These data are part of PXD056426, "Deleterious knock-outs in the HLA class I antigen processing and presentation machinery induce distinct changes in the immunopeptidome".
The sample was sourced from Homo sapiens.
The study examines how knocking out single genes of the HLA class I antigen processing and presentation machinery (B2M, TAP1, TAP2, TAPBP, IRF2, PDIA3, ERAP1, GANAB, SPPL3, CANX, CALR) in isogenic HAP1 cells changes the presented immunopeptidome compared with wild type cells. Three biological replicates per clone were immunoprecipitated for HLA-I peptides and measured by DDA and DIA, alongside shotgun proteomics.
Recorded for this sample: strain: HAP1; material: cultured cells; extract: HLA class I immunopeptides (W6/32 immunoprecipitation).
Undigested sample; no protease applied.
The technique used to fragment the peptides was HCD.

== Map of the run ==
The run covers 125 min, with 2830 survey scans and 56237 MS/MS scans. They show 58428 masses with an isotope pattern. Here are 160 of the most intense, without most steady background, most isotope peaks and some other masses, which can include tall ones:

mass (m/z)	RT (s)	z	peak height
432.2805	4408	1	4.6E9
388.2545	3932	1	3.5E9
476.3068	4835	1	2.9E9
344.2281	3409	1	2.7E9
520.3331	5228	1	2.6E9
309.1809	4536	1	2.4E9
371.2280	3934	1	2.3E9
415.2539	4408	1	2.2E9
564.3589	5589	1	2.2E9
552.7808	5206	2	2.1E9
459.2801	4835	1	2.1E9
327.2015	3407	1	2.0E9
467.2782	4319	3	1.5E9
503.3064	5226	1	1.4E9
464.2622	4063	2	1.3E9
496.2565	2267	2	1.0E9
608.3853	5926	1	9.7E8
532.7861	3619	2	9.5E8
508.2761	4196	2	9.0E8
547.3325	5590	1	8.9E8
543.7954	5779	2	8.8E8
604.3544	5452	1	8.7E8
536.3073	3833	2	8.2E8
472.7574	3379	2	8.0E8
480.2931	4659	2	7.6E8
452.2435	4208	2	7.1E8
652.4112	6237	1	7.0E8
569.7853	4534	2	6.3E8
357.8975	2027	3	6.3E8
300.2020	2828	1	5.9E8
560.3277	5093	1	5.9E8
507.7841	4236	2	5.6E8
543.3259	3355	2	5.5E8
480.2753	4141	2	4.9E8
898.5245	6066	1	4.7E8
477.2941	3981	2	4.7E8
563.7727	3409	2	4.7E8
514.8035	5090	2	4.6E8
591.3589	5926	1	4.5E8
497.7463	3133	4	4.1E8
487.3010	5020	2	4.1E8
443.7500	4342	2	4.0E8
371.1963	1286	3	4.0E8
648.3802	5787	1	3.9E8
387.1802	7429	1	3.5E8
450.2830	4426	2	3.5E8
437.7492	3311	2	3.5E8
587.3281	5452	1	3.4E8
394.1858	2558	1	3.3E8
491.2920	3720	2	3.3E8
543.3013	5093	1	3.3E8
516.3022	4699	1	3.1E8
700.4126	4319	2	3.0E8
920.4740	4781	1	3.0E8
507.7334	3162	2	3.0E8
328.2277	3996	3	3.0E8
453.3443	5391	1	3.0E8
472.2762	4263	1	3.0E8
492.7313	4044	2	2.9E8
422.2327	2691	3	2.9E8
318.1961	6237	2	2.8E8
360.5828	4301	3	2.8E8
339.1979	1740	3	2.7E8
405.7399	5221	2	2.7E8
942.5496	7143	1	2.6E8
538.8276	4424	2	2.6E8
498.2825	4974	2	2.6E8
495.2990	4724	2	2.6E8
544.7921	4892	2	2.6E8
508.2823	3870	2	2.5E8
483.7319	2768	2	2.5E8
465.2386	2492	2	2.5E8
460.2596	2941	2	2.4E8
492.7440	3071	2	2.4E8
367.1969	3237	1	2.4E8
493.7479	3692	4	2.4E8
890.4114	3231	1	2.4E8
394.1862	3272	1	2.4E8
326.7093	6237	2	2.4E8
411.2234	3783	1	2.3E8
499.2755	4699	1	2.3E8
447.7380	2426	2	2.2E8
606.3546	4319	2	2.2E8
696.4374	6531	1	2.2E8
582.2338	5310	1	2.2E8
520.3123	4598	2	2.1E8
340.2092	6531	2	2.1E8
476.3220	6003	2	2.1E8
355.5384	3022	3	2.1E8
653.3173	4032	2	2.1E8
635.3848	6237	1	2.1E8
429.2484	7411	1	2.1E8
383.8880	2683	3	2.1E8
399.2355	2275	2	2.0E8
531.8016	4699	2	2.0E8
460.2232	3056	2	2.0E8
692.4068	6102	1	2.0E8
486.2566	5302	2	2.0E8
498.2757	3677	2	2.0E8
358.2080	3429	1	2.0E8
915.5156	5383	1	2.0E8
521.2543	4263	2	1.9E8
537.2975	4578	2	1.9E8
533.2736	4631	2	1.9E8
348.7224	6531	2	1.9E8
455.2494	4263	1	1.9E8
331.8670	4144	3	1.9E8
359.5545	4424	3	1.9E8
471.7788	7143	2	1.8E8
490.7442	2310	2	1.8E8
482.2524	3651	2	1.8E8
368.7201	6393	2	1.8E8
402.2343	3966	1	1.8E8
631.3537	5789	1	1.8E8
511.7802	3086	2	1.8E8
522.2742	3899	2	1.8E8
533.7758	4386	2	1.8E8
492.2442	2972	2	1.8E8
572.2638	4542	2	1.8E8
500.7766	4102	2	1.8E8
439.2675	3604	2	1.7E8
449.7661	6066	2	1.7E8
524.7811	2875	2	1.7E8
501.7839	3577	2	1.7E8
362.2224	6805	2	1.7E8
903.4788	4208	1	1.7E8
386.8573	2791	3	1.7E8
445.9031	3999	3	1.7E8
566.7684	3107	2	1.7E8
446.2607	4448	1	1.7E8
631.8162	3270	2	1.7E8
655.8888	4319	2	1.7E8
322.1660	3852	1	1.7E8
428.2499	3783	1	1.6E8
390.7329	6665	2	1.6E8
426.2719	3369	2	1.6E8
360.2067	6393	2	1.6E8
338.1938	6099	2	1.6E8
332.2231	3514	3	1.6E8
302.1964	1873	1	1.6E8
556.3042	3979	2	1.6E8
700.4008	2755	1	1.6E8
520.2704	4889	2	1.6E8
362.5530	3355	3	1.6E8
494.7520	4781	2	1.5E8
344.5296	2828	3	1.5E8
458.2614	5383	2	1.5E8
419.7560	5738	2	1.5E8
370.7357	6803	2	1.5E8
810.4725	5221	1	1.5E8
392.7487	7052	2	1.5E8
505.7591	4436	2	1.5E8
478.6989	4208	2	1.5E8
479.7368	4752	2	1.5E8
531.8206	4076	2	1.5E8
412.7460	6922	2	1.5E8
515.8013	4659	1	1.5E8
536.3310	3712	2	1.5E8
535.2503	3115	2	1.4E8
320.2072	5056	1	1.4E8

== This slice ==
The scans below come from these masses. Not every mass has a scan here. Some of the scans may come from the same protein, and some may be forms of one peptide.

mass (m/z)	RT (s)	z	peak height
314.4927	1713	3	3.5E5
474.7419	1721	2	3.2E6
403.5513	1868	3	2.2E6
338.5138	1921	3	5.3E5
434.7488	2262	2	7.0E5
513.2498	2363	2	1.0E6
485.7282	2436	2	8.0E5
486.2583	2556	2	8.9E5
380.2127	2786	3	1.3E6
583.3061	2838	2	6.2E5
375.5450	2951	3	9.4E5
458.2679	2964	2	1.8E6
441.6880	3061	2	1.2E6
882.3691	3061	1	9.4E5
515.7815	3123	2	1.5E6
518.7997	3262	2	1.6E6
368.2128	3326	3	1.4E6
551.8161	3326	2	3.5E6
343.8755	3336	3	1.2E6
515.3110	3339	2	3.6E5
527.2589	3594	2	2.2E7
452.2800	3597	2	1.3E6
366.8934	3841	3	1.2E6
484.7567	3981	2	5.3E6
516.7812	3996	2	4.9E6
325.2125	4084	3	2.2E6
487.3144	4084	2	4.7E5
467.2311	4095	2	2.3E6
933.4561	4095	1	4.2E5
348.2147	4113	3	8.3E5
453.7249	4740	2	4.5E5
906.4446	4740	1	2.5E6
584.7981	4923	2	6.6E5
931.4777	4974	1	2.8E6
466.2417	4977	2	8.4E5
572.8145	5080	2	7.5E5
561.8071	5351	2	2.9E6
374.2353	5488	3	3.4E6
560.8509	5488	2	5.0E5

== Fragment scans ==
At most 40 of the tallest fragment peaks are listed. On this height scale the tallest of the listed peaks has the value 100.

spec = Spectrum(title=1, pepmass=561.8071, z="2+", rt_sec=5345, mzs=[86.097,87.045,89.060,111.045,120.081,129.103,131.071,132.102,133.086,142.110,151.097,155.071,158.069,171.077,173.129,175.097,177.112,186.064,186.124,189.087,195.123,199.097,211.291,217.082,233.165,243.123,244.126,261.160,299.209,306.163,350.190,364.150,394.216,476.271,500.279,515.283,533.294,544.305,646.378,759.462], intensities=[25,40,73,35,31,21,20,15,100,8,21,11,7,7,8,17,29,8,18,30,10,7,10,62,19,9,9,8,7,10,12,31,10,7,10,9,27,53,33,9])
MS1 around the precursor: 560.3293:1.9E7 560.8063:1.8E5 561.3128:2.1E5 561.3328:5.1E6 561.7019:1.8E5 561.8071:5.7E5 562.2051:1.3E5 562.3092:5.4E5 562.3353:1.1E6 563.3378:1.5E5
Putative peptide: SEFILGKSEL, firm
Protein: Protein mono-ADP-ribosyltransferase PARP9 (PARP9, Q8IXQ6)
Peak annotations: 217.082 is b2+, 646.378 is y6+, 364.150 is b3+, 120.081 is imm F, 189.087 is a2+, 533.294 is y5+, 86.097 is imm L/I, 132.102 is y1+, 515.283 is y5-H2O+, 759.462 is y7+, 299.209 is int LGK, 476.271 is y4+

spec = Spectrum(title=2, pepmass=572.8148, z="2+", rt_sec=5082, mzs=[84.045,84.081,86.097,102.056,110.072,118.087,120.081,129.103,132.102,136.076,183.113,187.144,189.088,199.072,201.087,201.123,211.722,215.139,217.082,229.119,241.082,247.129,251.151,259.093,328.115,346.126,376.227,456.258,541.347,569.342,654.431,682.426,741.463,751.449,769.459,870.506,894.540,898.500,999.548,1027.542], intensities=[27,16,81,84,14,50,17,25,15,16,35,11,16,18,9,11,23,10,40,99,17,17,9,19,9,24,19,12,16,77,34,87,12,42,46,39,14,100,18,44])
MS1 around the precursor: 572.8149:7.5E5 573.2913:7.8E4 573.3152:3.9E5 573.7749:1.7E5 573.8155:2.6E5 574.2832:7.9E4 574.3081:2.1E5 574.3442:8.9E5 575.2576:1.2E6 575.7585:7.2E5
Putative peptide: REIGLLSEEV, firm
Protein: C-1-tetrahydrofolate synthase, cytoplasmic (MTHFD1, P11586)
Peak annotations: 898.500 is b8+, 229.119 is y2-H2O+, 682.426 is b6+, 102.056 is imm E, 86.097 is imm L/I, 569.342 is b5+, 118.087 is y1+, 769.459 is b7+, 1027.542 is b9+, 751.449 is b7-H2O+, 217.082 is int SE, 870.506 is a8+, 183.113 is int LS-H2O, 654.431 is a6+, 84.045 is imm E-H2O, 346.126 is int SEE, 259.093 is int EE, 376.227 is b7-H2O++, 199.072 is int SE-H2O, 999.548 is a9+, 241.082 is int EE-H2O, 247.129 is y2+, 541.347 is a5+, 189.088 is int SE-CO, 456.258 is b4+, 741.463 is a7+, 201.123 is int LS, 328.115 is int SEE-H2O

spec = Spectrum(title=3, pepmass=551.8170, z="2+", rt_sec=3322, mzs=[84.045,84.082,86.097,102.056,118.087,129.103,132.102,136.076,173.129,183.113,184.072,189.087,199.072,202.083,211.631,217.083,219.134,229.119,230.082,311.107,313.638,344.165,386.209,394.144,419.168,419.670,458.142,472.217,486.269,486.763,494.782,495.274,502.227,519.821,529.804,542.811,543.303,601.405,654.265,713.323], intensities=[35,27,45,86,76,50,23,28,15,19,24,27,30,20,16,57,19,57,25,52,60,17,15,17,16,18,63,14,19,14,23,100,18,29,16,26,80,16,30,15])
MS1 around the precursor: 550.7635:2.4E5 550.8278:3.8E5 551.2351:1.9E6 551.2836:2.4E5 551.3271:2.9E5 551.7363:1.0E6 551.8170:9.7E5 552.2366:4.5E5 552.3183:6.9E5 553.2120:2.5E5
Putative peptide: RESELRTVL, good
Protein: Protein MMS22-like (MMS22L, Q6ZRQ5)
Peak annotations: 102.056 is imm E, 543.303 is precursor-NH3++, 86.097 is imm L/I, 84.045 is imm E-H2O, 542.811 is precursor-H2O++, 132.102 is y1+, 486.269 is b8++, 502.227 is b4+, 601.405 is y5+, 386.209 is b6++

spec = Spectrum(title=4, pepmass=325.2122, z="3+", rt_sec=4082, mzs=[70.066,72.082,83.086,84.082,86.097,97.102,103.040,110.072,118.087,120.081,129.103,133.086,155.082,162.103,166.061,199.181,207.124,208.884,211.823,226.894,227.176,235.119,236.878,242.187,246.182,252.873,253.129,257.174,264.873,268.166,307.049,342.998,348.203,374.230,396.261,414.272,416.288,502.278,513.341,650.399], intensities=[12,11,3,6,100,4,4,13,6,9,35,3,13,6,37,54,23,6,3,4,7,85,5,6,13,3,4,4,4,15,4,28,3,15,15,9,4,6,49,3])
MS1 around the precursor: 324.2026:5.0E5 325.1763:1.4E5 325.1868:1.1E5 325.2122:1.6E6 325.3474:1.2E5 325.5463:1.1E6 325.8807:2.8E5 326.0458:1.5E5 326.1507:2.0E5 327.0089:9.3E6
Putative peptide: LLPHPGLKV, firm
Protein: Atlastin-2 (ATL2, Q8NHH9) (or a close relative)
Peak annotations: 86.097 is imm L/I, 235.119 is int PH, 199.181 is a2+, 513.341 is y5+, 207.124 is int PH-CO, 396.261 is int PGLK, 268.166 is int PGL, 374.230 is y7++, 155.082 is int PG, 246.182 is y2+, 110.072 is imm H, 70.066 is imm P, 72.082 is imm V, 227.176 is b2+, 118.087 is y1+, 502.278 is int PHPGL, 242.187 is int LK, 84.082 is imm K-NH3, 257.174 is y5++, 416.288 is y4+, 650.399 is y6+, 348.203 is int LPH

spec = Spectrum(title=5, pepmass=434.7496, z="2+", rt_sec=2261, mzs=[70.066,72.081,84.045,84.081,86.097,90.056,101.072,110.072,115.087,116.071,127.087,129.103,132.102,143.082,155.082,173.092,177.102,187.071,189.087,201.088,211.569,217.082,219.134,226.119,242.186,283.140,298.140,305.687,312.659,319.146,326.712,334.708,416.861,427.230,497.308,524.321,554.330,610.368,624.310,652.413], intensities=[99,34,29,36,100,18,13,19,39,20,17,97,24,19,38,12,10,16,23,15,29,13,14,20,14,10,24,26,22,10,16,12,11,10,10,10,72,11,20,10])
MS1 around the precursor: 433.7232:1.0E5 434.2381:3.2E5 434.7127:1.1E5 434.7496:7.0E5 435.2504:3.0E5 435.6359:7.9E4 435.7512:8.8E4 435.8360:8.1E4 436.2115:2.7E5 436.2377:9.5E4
Putative peptide: KLGPTGPQA, firm
Protein: Transcriptional enhancer factor TEF-4 (TEAD2, Q15562)
Peak annotations: 86.097 is imm L/I, 70.066 is imm P, 554.330 is b6+, 84.081 is imm K-NH3, 84.045 is imm Q-NH3, 298.140 is y3-NH3+, 90.056 is y1+, 201.088 is y2-NH3+, 242.186 is b2+, 101.072 is imm Q, 283.140 is int GPQ, 497.308 is b5+

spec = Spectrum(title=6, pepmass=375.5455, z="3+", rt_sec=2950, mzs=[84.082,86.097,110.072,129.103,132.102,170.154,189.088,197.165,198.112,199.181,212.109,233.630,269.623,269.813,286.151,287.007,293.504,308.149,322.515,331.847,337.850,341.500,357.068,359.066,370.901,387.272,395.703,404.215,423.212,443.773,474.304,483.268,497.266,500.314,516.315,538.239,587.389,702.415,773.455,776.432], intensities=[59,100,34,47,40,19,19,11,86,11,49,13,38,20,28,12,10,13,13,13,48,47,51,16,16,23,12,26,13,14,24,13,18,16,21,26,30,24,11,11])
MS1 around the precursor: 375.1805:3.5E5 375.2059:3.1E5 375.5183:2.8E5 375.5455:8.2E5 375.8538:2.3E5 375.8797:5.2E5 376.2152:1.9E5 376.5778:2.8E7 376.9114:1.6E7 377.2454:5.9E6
Putative peptide: REHDIRVSL, firm
Protein: Intermembrane lipid transfer protein VPS13D (VPS13D, Q5THJ4)
Peak annotations: 86.097 is imm L/I, 212.109 is b3++, 132.102 is y1+, 269.623 is b4++, 110.072 is imm H, 587.389 is y5+, 286.151 is b2+, 404.215 is b6++, 538.239 is b4+, 474.304 is y4+, 702.415 is y6+, 497.266 is b8++, 423.212 is b3+, 395.703 is b6-NH3++

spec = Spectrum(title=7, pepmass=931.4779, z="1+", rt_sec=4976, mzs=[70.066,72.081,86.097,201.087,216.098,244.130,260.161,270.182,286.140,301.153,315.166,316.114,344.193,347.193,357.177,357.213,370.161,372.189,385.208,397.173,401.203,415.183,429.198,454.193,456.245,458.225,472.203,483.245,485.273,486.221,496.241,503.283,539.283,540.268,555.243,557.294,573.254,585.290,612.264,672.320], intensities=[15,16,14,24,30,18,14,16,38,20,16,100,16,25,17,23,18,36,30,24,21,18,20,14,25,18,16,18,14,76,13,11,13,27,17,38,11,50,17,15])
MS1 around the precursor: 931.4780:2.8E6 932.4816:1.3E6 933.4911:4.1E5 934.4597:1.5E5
Putative peptide: AEDLGVSGAL, firm
Protein: C-1-tetrahydrofolate synthase, cytoplasmic (MTHFD1, P11586)
Peak annotations: 316.114 is b3+, 486.221 is b5+, 585.290 is b6+, 286.140 is int DLG, 557.294 is a6+, 385.208 is int DLGV, 216.098 is int SGA, 347.193 is y4+, 201.087 is b2+, 357.213 is int LGVS, 401.203 is a4+, 429.198 is b4+, 301.153 is int GVSG, 244.130 is int GVS, 458.225 is a5+, 415.183 is int EDLG, 270.182 is int LGV, 315.166 is int VSGA, 72.081 is imm V, 672.320 is b7+, 86.097 is imm L/I, 260.161 is y3+, 485.273 is y6-H2O+, 503.283 is y6+

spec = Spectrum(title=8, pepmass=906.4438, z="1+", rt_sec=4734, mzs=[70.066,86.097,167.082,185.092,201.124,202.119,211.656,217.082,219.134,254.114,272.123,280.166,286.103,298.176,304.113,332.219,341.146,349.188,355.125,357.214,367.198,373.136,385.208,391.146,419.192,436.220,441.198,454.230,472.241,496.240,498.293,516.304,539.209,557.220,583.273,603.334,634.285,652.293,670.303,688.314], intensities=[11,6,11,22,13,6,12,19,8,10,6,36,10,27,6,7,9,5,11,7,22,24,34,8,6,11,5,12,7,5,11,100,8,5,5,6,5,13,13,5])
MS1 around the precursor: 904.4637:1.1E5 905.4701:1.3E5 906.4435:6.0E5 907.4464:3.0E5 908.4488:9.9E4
Putative peptide: SESSPSLSL, firm
Protein: Histone-lysine N-methyltransferase ASH1L (ASH1L, Q9NR48)
Peak annotations: 516.304 is y5+, 280.166 is int PSL-H2O, 385.208 is int SPSL, 298.176 is int PSL, 373.136 is b4-H2O+, 185.092 is int SP, 217.082 is b2+, 201.124 is y2-H2O+, 670.303 is b7-H2O+, 498.293 is y5-H2O+, 167.082 is int SP-H2O, 70.066 is imm P, 254.114 is int SSP-H2O, 219.134 is y2+, 391.146 is b4+, 332.219 is y3+, 272.123 is int SSP, 304.113 is b3+, 86.097 is imm L/I, 603.334 is y6+, 557.220 is b6-H2O+, 688.314 is b7+

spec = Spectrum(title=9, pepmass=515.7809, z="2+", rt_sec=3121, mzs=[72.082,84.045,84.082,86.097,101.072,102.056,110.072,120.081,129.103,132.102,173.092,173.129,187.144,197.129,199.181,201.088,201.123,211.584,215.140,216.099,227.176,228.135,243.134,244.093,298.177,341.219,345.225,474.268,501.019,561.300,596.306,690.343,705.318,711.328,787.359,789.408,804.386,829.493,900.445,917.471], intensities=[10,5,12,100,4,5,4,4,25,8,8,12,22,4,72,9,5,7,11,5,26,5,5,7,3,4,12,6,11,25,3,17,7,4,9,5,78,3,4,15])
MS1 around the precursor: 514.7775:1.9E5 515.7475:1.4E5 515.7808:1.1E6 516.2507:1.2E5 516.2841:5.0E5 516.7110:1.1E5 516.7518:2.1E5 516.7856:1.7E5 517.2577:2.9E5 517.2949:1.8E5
Putative peptide: ILNESEARV, firm
Protein: Transcription factor IIIB 90 kDa subunit (BRF1, Q92994)
Peak annotations: 86.097 is imm L/I, 804.386 is y7+, 199.181 is a2+, 227.176 is b2+, 561.300 is y5+, 690.343 is y6+, 917.471 is y8+, 345.225 is y3+, 72.082 is imm V, 787.359 is y7-NH3+, 201.088 is int EA, 173.092 is int EA-CO, 244.093 is int NE, 474.268 is y4+, 228.135 is int LN, 102.056 is imm E, 84.045 is imm E-H2O, 216.099 is int NE-CO, 341.219 is b3+, 900.445 is y8-NH3+

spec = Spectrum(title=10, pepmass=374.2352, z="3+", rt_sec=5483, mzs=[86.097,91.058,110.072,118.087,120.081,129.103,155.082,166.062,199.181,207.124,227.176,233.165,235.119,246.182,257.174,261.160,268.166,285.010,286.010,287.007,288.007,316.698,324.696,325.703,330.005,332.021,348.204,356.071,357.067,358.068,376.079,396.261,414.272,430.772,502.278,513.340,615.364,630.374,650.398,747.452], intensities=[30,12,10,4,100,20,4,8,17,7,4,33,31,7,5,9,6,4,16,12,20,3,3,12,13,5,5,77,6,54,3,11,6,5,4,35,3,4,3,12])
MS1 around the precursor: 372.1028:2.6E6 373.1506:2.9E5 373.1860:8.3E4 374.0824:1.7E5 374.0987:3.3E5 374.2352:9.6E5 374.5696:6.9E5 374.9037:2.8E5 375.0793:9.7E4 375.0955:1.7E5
Relative to scan 4, this peptide measures about 147.07 Da heavier. Shared peaks include that scan's y1+, y2+, y5+, y5++ and y6+.
Putative peptide: FLLPHPGLKV, firm
Protein: Atlastin-2 (ATL2, Q8NHH9) (or a close relative)
Peak annotations: 120.081 is imm F, 513.340 is y5+, 233.165 is a2+, 235.119 is int PH, 86.097 is imm L/I, 199.181 is int LL-CO, 747.452 is y7+, 325.703 is y6++, 396.261 is int PGLK, 110.072 is imm H, 261.160 is b2+, 246.182 is y2+, 207.124 is int PH-CO, 268.166 is int PGL, 257.174 is y5++, 430.772 is y8++, 348.204 is int LPH, 118.087 is y1+, 155.082 is int PG, 227.176 is int LL, 630.374 is int PHPGLK, 502.278 is int PHPGL, 650.398 is y6+

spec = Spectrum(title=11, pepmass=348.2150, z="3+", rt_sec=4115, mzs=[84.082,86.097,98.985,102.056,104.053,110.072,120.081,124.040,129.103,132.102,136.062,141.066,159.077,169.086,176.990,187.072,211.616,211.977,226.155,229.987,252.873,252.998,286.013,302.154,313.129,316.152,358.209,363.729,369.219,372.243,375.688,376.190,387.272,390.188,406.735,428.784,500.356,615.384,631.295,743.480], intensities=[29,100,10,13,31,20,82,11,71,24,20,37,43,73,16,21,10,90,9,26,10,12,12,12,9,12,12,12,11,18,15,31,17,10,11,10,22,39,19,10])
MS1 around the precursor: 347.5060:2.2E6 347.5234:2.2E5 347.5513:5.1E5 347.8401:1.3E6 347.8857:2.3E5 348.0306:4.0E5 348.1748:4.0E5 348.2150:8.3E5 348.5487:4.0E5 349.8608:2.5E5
Putative peptide: GEIKDIRLV, firm
Protein: Protein wntless homolog (WLS, Q5T9L3)
Peak annotations: 86.097 is imm L/I, 159.077 is a2+, 615.384 is y5+, 84.082 is imm K-NH3, 500.356 is y4+, 187.072 is b2+, 372.243 is y6++, 387.272 is y3+, 102.056 is imm E, 363.729 is y6-NH3++, 406.735 is b7++, 428.784 is y7++, 743.480 is y6+

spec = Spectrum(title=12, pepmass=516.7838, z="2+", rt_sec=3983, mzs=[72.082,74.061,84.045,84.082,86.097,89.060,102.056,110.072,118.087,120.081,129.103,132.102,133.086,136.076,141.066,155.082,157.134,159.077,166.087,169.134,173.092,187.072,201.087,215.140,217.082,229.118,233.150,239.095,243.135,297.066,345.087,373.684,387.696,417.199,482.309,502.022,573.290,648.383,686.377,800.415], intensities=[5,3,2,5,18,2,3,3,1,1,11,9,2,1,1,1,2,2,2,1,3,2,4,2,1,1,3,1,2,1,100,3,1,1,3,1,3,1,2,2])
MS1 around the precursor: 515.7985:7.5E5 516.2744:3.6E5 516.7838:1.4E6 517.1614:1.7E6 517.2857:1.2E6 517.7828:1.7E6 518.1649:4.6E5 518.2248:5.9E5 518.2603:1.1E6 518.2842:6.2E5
Putative peptide: KLSEDLNTI, firm
Protein: Antizyme inhibitor 1 (AZIN1, O14977)
Peak annotations: 86.097 is imm L/I, 132.102 is y1+, 84.082 is imm K-NH3, 74.061 is imm T, 233.150 is y2+, 573.290 is b5+, 102.056 is imm E, 686.377 is b6+, 215.140 is y2-H2O+, 800.415 is b7+, 84.045 is imm E-H2O

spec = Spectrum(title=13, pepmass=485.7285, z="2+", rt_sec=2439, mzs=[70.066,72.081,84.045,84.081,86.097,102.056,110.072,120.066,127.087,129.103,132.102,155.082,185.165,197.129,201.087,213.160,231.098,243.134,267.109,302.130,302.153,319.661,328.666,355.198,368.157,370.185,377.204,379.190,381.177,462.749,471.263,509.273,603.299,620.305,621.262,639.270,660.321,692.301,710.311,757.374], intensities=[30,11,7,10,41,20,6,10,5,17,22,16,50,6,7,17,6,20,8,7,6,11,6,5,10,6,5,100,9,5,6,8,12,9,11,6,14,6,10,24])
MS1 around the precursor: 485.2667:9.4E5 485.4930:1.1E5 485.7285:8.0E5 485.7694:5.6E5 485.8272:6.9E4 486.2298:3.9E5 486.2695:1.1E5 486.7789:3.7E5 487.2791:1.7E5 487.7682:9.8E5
Putative peptide: HETPSSAEL, firm
Protein: Mitochondrial intermembrane space import and assembly protein 40 (CHCHD4, Q8N4Q1)
Peak annotations: 86.097 is imm L/I, 70.066 is imm P, 132.102 is y1+, 102.056 is imm E, 243.134 is y2-H2O+, 603.299 is y6+, 621.262 is b6-H2O+, 368.157 is b3+, 710.311 is b7+, 267.109 is b2+, 84.045 is imm E-H2O, 692.301 is b7-H2O+, 639.270 is b6+, 110.072 is imm H

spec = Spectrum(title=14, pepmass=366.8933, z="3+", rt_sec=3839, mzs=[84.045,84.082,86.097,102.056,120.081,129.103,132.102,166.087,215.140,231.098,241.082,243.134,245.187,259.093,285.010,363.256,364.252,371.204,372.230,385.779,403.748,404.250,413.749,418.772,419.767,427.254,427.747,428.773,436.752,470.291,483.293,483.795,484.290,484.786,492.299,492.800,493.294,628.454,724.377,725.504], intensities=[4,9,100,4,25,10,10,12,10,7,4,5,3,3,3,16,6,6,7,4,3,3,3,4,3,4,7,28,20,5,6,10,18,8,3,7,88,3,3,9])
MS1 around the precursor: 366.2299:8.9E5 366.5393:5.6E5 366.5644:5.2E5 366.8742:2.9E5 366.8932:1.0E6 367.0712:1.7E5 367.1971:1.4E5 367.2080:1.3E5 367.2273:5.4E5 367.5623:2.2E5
Putative peptide: LEERGRILL, tentative; else LEERGRILI, tentative
Protein: Double C2-like domain-containing protein alpha (DOC2A, Q14183) (or a close relative)
Peak annotations under the best match: 86.097 is imm L/I, 493.294 is y8++, 428.773 is y7++, 484.290 is b8++, 215.140 is a2+, 132.102 is y1+, 484.786 is y8-NH3++, 231.098 is int EE-CO, 427.747 is b7++, 364.252 is y6++, 371.204 is b6++, 243.134 is b2+, 102.056 is imm E, 84.045 is imm E-H2O, 241.082 is int EE-H2O, 245.187 is y2+, 259.093 is int EE, 724.377 is b6-NH3+, 419.767 is y7-H2O++

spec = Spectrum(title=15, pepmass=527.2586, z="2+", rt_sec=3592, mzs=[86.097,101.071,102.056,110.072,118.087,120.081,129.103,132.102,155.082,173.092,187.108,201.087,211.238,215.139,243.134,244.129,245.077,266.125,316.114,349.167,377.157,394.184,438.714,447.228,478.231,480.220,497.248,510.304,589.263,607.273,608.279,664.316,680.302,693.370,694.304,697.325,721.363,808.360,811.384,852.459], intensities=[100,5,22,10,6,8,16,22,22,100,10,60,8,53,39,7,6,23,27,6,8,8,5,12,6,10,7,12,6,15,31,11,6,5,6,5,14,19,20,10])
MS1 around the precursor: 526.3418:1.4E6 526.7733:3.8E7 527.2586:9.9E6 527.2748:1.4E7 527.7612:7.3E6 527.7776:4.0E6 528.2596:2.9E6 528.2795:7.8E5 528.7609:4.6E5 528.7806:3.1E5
Putative peptide: IEFSDKESV, good
Protein: Polyadenylate-binding protein 2 (PABPN1, Q86U42)
Peak annotations: 86.097 is imm L/I, 215.139 is a2+, 243.134 is b2+, 102.056 is imm E, 811.384 is y7+, 664.316 is y6+, 187.108 is y2-H2O+, 120.081 is imm F, 478.231 is int FSDK, 118.087 is y1+
Likely also present: AEDVQHQIL, charge 2, m/z 526.77; its peaks: 132.102 is y1+, 201.087 is b2+, 316.114 is b3+, 510.304 is y4+, 680.302 is b6+, 808.360 is b7+, 852.459 is y7+

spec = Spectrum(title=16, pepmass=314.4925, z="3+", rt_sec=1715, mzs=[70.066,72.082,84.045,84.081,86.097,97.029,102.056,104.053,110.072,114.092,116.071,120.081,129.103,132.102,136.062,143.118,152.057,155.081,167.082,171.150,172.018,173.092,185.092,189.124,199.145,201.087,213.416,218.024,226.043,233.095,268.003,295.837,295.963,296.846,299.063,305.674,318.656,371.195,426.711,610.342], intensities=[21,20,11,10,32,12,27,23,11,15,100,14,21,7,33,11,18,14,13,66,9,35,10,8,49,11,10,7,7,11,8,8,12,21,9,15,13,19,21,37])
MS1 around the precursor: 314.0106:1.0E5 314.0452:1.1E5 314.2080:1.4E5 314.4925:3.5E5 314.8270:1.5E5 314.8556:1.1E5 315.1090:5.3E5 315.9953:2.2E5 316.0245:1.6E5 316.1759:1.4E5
Putative peptide: AEMGARHGL, firm
Protein: Valine--tRNA ligase, mitochondrial (VARS2, Q5ST30)
Peak annotations: 610.342 is y6+, 173.092 is a2+, 86.097 is imm L/I, 102.056 is imm E, 104.053 is imm M, 426.711 is y8-H2O++, 371.195 is y7++, 114.092 is y1-H2O+, 305.674 is y6++, 110.072 is imm H, 201.087 is b2+, 84.045 is imm E-H2O, 189.124 is y2+, 132.102 is y1+

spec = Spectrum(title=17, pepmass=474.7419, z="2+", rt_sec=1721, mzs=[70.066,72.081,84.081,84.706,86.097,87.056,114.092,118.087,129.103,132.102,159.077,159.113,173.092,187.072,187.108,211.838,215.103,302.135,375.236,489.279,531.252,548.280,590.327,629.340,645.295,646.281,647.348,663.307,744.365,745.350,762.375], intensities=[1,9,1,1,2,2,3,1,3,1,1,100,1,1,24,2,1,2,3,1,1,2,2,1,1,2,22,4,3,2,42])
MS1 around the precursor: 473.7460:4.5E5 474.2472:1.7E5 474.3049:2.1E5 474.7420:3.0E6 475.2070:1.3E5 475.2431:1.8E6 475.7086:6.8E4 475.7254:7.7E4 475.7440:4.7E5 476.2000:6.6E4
Putative peptide: SVDGTRTNV, firm
Protein: GDNF-inducible zinc finger protein 1 (GZF1, Q9H116)
Peak annotations: 159.113 is a2+, 762.375 is y7+, 187.108 is b2+, 647.348 is y6+, 72.081 is imm V, 744.365 is y7-H2O+, 87.056 is imm N, 302.135 is b3+, 590.327 is y5+, 745.350 is y7-NH3+, 215.103 is y2-NH3+, 159.077 is int GT, 489.279 is y4+, 118.087 is y1+, 629.340 is y6-H2O+

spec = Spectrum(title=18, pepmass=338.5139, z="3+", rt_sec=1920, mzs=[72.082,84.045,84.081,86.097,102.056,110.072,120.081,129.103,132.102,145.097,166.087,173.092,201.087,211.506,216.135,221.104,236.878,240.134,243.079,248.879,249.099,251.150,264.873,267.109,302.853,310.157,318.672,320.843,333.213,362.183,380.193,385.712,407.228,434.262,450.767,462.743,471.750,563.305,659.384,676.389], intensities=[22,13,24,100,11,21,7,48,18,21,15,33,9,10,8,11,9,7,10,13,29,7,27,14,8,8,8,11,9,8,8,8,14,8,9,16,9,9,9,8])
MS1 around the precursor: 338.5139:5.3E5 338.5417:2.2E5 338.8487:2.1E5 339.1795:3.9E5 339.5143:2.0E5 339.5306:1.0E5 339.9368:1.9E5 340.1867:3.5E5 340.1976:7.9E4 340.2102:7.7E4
Putative peptide: AEHLEKSSL, firm
Protein: Telomere-associated protein RIF1 (RIF1, Q5UIP0)
Peak annotations: 86.097 is imm L/I, 173.092 is a2+, 84.081 is imm K-NH3, 110.072 is imm H, 132.102 is y1+, 462.743 is y8-H2O++, 407.228 is y7++, 84.045 is imm E-H2O, 102.056 is imm E, 201.087 is b2+, 563.305 is y5+, 471.750 is y8++, 676.389 is y6+, 380.193 is int EHL, 434.262 is y4+, 362.183 is int EHL-H2O

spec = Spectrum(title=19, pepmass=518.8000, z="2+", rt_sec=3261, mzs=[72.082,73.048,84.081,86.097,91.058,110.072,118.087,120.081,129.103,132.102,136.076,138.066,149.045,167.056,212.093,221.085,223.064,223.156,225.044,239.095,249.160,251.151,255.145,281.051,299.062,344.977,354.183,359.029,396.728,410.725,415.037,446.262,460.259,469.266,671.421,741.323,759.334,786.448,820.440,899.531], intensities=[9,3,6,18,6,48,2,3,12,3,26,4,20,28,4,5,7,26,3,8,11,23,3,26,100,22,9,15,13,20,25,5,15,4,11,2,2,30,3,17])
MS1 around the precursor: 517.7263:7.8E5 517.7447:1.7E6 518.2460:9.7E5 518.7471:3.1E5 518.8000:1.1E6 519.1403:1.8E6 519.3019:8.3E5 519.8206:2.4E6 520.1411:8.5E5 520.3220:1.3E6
Putative peptide: HLDGRQIVV, firm
Protein: DnaJ homolog subfamily A member 2 (DNAJA2, O60884)
Peak annotations: 110.072 is imm H, 786.448 is y7+, 223.156 is a2+, 251.151 is b2+, 410.725 is b7++, 86.097 is imm L/I, 899.531 is y8+, 460.259 is b8++, 671.421 is y6+, 354.183 is b6++, 72.082 is imm V, 820.440 is b7+, 118.087 is y1+

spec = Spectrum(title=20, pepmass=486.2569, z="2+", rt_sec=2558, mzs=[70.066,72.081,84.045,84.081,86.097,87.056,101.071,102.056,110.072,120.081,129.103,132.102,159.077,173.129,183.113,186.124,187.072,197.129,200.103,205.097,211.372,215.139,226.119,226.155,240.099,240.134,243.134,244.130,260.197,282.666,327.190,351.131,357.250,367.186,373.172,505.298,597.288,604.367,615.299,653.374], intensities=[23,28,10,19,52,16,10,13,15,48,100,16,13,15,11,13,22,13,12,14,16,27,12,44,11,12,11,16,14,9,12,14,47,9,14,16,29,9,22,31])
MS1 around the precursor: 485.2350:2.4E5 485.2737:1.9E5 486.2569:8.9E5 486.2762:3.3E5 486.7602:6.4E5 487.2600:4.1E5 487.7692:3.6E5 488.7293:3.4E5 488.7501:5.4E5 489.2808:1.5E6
Putative peptide: none found

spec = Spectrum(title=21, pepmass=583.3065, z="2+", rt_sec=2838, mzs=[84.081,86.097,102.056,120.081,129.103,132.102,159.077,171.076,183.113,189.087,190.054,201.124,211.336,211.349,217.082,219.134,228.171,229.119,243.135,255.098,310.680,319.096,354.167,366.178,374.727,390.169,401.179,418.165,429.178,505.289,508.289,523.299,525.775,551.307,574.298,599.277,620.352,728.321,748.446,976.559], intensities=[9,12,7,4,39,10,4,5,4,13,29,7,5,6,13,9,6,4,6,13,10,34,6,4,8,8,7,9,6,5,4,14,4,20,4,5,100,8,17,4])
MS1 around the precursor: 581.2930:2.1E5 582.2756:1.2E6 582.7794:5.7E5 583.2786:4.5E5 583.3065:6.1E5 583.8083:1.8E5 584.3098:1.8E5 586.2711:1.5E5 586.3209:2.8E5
Putative peptide: (ac)-M(ox)EVKPPPGRP, firm
Protein: Heterogeneous nuclear ribonucleoprotein A3 (HNRNPA3, P51991)
Peak annotations: 620.352 is y6+, 319.096 is b2+, 190.054 is b1+, 551.307 is precursor-CH4SO++, 748.446 is y7+, 523.299 is y5+, 255.098 is b2-CH4SO+, 310.680 is y6++, 84.081 is imm K-NH3, 418.165 is b3+, 390.169 is a3+, 374.727 is y7++, 201.124 is int EV-CO, 102.056 is imm E, 228.171 is int VK, 354.167 is b3-CH4SO+, 505.289 is int PPPGR, 525.775 is b9++, 229.119 is int EV, 574.298 is precursor-H2O++, 976.559 is y9+

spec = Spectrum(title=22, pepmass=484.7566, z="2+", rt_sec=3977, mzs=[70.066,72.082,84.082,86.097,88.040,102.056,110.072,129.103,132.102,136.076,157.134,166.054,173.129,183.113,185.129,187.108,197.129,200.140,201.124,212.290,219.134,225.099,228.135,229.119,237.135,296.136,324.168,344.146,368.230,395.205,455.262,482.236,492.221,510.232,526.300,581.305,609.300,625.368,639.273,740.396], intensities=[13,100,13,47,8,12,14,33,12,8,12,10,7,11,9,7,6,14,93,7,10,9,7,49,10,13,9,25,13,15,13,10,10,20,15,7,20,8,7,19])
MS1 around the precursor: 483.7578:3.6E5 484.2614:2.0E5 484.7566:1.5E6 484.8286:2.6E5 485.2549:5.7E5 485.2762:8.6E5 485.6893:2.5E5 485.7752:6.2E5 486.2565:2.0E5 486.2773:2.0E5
Putative peptide: VEDVASHVL, firm
Protein: Protein MMS22-like (MMS22L, Q6ZRQ5)
Peak annotations: 72.082 is imm V, 201.124 is a2+, 229.119 is b2+, 86.097 is imm L/I, 344.146 is b3+, 740.396 is y7+, 395.205 is int VASH, 526.300 is y5+, 110.072 is imm H, 368.230 is y3+, 296.136 is int ASH, 455.262 is y4+, 132.102 is y1+, 102.056 is imm E, 237.135 is int HV, 225.099 is int SH, 324.168 is int SHV, 625.368 is y6+, 88.040 is imm D, 228.135 is y4++

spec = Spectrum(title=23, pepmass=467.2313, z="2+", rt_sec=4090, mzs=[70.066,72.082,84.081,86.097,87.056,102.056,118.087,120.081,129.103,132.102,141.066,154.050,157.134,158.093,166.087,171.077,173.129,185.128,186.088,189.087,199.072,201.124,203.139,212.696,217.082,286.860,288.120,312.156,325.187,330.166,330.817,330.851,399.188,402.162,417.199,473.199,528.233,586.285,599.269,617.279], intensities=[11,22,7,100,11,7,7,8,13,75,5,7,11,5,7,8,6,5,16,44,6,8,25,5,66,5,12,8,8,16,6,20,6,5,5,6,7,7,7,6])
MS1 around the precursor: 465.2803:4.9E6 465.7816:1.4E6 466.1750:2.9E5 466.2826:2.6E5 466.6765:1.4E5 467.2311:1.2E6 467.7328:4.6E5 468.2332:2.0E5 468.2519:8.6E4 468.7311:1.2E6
Putative peptide: SELSEANAL, firm
Protein: Telomere-associated protein RIF1 (RIF1, Q5UIP0)
Peak annotations: 86.097 is imm L/I, 132.102 is y1+, 217.082 is b2+, 189.087 is a2+, 203.139 is y2+, 330.166 is b3+, 186.088 is int AN, 288.120 is int SEA, 87.056 is imm N, 201.124 is int LS, 312.156 is b3-H2O+, 528.233 is b5-H2O+, 599.269 is b6-H2O+, 586.285 is y6-H2O+, 102.056 is imm E, 399.188 is b4-H2O+, 173.129 is int LS-CO, 617.279 is b6+, 199.072 is b2-H2O+, 402.162 is int SEAN, 185.128 is y2-H2O+, 158.093 is int AN-CO, 417.199 is b4+

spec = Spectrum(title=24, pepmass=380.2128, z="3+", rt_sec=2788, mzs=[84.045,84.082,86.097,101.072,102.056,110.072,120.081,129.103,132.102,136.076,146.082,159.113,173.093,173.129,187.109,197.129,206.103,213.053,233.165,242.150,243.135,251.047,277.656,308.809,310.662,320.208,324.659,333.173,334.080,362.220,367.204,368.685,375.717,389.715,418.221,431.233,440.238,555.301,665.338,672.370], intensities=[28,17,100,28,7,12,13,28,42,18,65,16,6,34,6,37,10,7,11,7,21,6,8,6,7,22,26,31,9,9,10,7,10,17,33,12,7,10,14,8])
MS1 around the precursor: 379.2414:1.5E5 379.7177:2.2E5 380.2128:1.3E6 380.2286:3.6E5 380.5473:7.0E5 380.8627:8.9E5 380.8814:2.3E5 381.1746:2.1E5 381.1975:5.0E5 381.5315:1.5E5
Putative peptide: KEHAAQLTQL, good
Protein: Homeobox protein ARX (ARX, Q96QS3)
Peak annotations: 86.097 is imm L/I, 132.102 is y1+, 333.173 is b6++, 84.045 is imm E-H2O, 101.072 is imm Q, 324.659 is b6-NH3++, 243.135 is y2-NH3+, 84.082 is imm K-NH3, 389.715 is b7++, 665.338 is b6+, 110.072 is imm H, 431.233 is b8-H2O++, 242.150 is y2-H2O+, 440.238 is b8++, 102.056 is imm E

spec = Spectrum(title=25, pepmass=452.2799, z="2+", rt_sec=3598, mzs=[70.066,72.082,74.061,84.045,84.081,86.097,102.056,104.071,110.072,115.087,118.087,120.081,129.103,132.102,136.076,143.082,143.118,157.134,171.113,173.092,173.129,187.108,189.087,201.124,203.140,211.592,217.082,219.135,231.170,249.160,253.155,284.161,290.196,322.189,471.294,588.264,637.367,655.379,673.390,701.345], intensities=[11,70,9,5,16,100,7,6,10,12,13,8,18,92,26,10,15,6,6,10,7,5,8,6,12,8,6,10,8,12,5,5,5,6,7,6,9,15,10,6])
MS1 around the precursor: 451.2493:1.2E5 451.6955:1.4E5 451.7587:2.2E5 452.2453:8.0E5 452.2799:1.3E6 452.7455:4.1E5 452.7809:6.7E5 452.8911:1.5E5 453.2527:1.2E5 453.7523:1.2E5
Putative peptide: AATKVTTVL, good
Protein: Intermembrane lipid transfer protein VPS13D (VPS13D, Q5THJ4)
Peak annotations: 86.097 is imm L/I, 132.102 is y1+, 72.082 is imm V, 84.081 is imm K-NH3, 655.379 is b7-H2O+, 115.087 is a2+, 673.390 is b7+, 143.082 is b2+, 173.092 is int AT, 74.061 is imm T, 231.170 is y2+, 173.129 is int VT-CO, 471.294 is b5+, 201.124 is int VT

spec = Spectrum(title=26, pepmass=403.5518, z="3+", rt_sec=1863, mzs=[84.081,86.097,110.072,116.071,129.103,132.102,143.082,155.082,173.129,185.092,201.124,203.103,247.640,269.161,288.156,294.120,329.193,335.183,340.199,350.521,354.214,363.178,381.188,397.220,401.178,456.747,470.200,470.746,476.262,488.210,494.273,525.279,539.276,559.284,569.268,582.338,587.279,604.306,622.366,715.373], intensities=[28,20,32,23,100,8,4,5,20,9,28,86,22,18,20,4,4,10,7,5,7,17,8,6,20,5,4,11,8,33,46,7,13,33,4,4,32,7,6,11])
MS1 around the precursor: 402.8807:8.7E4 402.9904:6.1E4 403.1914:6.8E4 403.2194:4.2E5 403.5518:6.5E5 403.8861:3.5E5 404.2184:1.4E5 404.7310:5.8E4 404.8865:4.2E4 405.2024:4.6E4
Putative peptide: REDSVKPGAHL, firm
Protein: Heterogeneous nuclear ribonucleoprotein A3 (HNRNPA3, P51991)
Peak annotations: 494.273 is y5+, 559.284 is a5+, 488.210 is b4+, 110.072 is imm H, 587.279 is b5+, 84.081 is imm K-NH3, 247.640 is y5++, 86.097 is imm L/I, 401.178 is b3+, 269.161 is y2+, 363.178 is int PGAH, 539.276 is b10++, 715.373 is b6+, 470.746 is b9++, 132.102 is y1+, 354.214 is int KPGA, 340.199 is y3+, 622.366 is y6+, 397.220 is y4+, 470.200 is b4-H2O+, 569.268 is b5-H2O+

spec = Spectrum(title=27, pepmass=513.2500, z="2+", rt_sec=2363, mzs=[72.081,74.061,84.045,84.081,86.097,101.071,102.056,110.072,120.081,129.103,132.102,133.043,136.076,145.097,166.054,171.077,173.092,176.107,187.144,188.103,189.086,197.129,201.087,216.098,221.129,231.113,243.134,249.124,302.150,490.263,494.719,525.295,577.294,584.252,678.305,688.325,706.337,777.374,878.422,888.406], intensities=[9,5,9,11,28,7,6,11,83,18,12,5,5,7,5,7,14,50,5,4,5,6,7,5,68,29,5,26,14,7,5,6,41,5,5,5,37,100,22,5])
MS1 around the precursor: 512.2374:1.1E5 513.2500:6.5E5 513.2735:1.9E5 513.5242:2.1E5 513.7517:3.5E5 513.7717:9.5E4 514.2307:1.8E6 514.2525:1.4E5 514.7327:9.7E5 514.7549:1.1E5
Putative peptide: FTAESSREV, firm
Protein: EEIG family member 2 (EEIG2, Q5T8I3)
Peak annotations: 777.374 is y7+, 120.081 is imm F, 221.129 is a2+, 577.294 is y5+, 706.337 is y6+, 231.113 is b2-H2O+, 249.124 is b2+, 878.422 is y8+, 302.150 is b3-H2O+, 173.092 is int TA, 84.045 is imm E-H2O, 72.081 is imm V, 201.087 is int AE, 490.263 is y4+, 145.097 is int TA-CO, 102.056 is imm E, 688.325 is y6-H2O+, 74.061 is imm T

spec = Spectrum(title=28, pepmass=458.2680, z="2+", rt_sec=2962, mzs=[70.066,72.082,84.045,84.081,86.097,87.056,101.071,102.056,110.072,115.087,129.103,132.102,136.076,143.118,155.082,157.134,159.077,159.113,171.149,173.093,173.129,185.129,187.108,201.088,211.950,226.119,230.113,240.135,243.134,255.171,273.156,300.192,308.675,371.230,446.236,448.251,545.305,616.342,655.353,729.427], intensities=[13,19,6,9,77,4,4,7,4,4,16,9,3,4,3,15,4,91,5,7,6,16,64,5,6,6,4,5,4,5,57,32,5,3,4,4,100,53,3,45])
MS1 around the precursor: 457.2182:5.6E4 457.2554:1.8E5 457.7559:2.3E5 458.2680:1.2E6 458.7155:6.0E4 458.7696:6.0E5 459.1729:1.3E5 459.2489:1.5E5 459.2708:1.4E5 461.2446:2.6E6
Putative peptide: SVIAPSRSV, firm
Protein: Alpha-ketoglutarate-dependent dioxygenase alkB homolog 4 (ALKBH4, Q9NXW9)
Peak annotations: 545.305 is y5+, 159.113 is a2+, 86.097 is imm L/I, 187.108 is b2+, 273.156 is y5++, 616.342 is y6+, 729.427 is y7+, 300.192 is b3+, 72.082 is imm V, 185.129 is int IA, 157.134 is int IA-CO, 70.066 is imm P, 308.675 is y6++, 448.251 is y4+, 371.230 is b4+

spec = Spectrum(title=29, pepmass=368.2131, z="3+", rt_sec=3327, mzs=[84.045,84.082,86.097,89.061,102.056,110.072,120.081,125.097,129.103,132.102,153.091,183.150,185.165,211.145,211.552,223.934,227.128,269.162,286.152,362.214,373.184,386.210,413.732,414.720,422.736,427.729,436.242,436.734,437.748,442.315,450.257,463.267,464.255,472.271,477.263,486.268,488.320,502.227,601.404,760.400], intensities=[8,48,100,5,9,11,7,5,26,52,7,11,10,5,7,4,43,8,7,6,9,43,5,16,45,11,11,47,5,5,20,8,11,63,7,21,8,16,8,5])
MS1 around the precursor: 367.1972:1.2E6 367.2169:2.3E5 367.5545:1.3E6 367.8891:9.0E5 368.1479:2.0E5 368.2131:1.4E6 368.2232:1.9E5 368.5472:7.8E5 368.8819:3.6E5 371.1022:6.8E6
Same neutral mass as scan 3, at another charge and at about the same time. Shared peaks include that scan's b4+, b6++, b8++, y1+ and y5+.
Putative peptide: RESELRTVL, firm
Protein: Protein MMS22-like (MMS22L, Q6ZRQ5)
Peak annotations: 86.097 is imm L/I, 132.102 is y1+, 436.734 is b7++, 386.210 is b6++, 486.268 is b8++, 502.227 is b4+, 427.729 is b7-H2O++, 102.056 is imm E, 373.184 is b3+, 488.320 is y4+, 84.045 is imm E-H2O, 601.404 is y5+, 286.152 is b2+, 477.263 is b8-H2O++, 362.214 is precursor-H2O+++

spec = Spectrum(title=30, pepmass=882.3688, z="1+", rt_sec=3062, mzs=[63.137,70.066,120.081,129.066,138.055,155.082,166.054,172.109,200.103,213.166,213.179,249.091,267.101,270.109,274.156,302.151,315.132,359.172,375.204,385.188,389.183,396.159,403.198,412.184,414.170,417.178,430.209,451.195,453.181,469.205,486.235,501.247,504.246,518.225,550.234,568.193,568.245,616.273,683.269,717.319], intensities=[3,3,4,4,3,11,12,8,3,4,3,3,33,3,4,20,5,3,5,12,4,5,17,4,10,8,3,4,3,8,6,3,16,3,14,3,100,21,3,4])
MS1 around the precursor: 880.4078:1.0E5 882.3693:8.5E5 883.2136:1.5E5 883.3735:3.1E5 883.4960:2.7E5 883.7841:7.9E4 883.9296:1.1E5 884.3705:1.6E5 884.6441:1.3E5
Putative peptide: GAADPGFTM(ox), firm
Protein: Leucine-rich repeat and calponin homology domain-containing protein 2 (LRCH2, Q5VUJ6)
Peak annotations: 568.245 is y5+, 267.101 is y2+, 616.273 is b7+, 302.151 is int PGF, 403.198 is int PGFT, 504.246 is y5-CH4SO+, 550.234 is y5-H2O+, 166.054 is y1+, 155.082 is int PG, 414.170 is y3+, 417.178 is int DPGF, 172.109 is a3+, 469.205 is b6+, 315.132 is b4+, 396.159 is y3-H2O+, 129.066 is b2+, 120.081 is imm F, 412.184 is b5+, 451.195 is b6-H2O+, 717.319 is b8+, 270.109 is int DPG, 70.066 is imm P, 453.181 is y4-H2O+, 249.091 is y2-H2O+, 200.103 is b3+, 683.269 is y6+

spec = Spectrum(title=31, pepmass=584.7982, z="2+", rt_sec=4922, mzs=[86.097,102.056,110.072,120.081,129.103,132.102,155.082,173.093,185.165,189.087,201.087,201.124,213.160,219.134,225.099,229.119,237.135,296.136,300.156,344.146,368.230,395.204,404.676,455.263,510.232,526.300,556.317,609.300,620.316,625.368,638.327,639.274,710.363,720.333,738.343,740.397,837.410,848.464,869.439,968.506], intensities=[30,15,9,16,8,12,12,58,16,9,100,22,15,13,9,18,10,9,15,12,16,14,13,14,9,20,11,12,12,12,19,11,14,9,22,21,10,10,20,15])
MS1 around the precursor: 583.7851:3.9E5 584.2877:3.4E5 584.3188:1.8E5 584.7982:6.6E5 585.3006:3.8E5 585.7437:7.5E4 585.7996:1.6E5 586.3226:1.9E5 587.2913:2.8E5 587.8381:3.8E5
Relative to scan 22, this peptide measures about 200.08 Da heavier. Shared peaks include that scan's y1+, y3+, y4+, y5+, y6+ and y7+.
Putative peptide: AEVEDVASHVL, firm
Protein: Protein MMS22-like (MMS22L, Q6ZRQ5)
Peak annotations: 201.087 is b2+, 173.093 is a2+, 86.097 is imm L/I, 201.124 is int EV-CO, 740.397 is y7+, 526.300 is y5+, 869.439 is y8+, 229.119 is int EV, 368.230 is y3+, 102.056 is imm E, 213.160 is y2-H2O+, 968.506 is y9+, 300.156 is b3+, 395.204 is int VASH, 455.263 is y4+, 625.368 is y6+, 344.146 is int VED, 132.102 is y1+, 237.135 is int HV, 296.136 is int ASH, 225.099 is int SH, 110.072 is imm H

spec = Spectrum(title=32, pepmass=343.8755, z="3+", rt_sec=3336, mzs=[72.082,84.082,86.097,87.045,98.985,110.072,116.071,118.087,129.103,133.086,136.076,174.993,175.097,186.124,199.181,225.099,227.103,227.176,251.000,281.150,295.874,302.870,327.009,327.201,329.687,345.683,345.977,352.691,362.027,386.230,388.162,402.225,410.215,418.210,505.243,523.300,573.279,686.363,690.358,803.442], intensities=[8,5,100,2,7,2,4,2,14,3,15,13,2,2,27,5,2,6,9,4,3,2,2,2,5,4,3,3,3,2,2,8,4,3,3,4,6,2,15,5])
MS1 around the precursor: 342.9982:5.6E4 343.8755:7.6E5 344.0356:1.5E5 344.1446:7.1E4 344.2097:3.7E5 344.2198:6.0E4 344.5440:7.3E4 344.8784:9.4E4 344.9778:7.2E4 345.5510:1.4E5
Putative peptide: IILGKSHYV, firm
Protein: 26S proteasome non-ATPase regulatory subunit 2 (PSMD2, Q13200)
Peak annotations: 86.097 is imm L/I, 199.181 is a2+, 136.076 is imm Y, 690.358 is y6+, 402.225 is y7++, 72.082 is imm V, 227.176 is b2+, 84.082 is imm K-NH3, 225.099 is int SH, 803.442 is y7+, 410.215 is int GKSH, 281.150 is y2+, 345.683 is y6++, 505.243 is y4+, 418.210 is y3+, 118.087 is y1+, 388.162 is int SHY, 186.124 is int GK, 110.072 is imm H

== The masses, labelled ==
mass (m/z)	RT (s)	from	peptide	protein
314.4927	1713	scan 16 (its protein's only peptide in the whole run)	AEMGARHGL	VARS2 (rests on one peptide)
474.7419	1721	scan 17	SVDGTRTNV	GZF1
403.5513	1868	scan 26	REDSVKPGAHL	HNRNPA3
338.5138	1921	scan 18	AEHLEKSSL	RIF1
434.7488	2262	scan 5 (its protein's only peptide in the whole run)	KLGPTGPQA	TEAD2 (rests on one peptide)
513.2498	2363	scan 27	FTAESSREV	EEIG2
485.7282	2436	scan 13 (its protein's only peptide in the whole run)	HETPSSAEL	CHCHD4 (rests on one peptide)
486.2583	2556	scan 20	unknown	-
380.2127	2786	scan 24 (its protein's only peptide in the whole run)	KEHAAQLTQL	ARX (rests on one peptide)
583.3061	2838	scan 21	(ac)-M(ox)EVKPPPGRP	HNRNPA3
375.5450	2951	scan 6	REHDIRVSL	VPS13D
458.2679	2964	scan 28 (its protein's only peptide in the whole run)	SVIAPSRSV	ALKBH4 (rests on one peptide)
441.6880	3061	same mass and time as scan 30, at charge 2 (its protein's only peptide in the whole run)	GAADPGFTM(ox)	LRCH2 (rests on one peptide)
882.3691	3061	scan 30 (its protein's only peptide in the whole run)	GAADPGFTM(ox)	LRCH2 (rests on one peptide)
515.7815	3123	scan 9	ILNESEARV	BRF1
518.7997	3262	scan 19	HLDGRQIVV	DNAJA2
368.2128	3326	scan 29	RESELRTVL	MMS22L
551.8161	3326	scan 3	RESELRTVL	MMS22L
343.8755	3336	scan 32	IILGKSHYV	PSMD2
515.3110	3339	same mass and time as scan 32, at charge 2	IILGKSHYV	PSMD2
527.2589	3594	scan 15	IEFSDKESV	PABPN1
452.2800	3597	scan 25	AATKVTTVL	VPS13D
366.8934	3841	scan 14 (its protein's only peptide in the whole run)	LEERGRILL (I or L uncertain)	DOC2A (or a close relative) (rests on one peptide)
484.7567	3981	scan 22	VEDVASHVL	MMS22L
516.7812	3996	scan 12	KLSEDLNTI	AZIN1
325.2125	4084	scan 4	LLPHPGLKV	ATL2 (or a close relative)
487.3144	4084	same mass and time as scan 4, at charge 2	LLPHPGLKV	ATL2 (or a close relative)
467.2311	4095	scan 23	SELSEANAL	RIF1
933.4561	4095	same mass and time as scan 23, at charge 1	SELSEANAL	RIF1
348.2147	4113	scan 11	GEIKDIRLV	WLS
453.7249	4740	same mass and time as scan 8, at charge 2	SESSPSLSL	ASH1L
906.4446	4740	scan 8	SESSPSLSL	ASH1L
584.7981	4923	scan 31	AEVEDVASHVL	MMS22L
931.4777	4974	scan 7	AEDLGVSGAL	MTHFD1
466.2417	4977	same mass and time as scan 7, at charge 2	AEDLGVSGAL	MTHFD1
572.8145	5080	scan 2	REIGLLSEEV	MTHFD1
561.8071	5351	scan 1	SEFILGKSEL	PARP9
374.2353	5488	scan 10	FLLPHPGLKV	ATL2 (or a close relative)
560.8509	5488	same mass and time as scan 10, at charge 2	FLLPHPGLKV	ATL2 (or a close relative)

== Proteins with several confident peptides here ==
- Scans 2 and 7: 2 peptides of C-1-tetrahydrofolate synthase, cytoplasmic (MTHFD1, P11586). These scans cover residues 336-345 and 602-611 of its 935 residues.
- Scans 3, 22, 29 and 31: 3 peptides of Protein MMS22-like (MMS22L, Q6ZRQ5). These scans cover residues 542-552 and 661-669 of its 1243 residues.
- Scans 4 and 10: 2 peptides of Atlastin-2 (ATL2, Q8NHH9). These scans cover residues 294-303 of its 583 residues. Each could also come from a close relative.
- Scans 6 and 25: 2 peptides of Intermembrane lipid transfer protein VPS13D (VPS13D, Q5THJ4). These scans cover residues 1321-1329 and 1961-1969 of its 4388 residues.
- Scans 18 and 23: 2 peptides of Telomere-associated protein RIF1 (RIF1, Q5UIP0). These scans cover residues 90-98 and 1142-1150 of its 2472 residues.
- Scans 21 and 26: 2 peptides of Heterogeneous nuclear ribonucleoprotein A3 (HNRNPA3, P51991). These scans cover residues 1-10 and 113-123 of its 378 residues.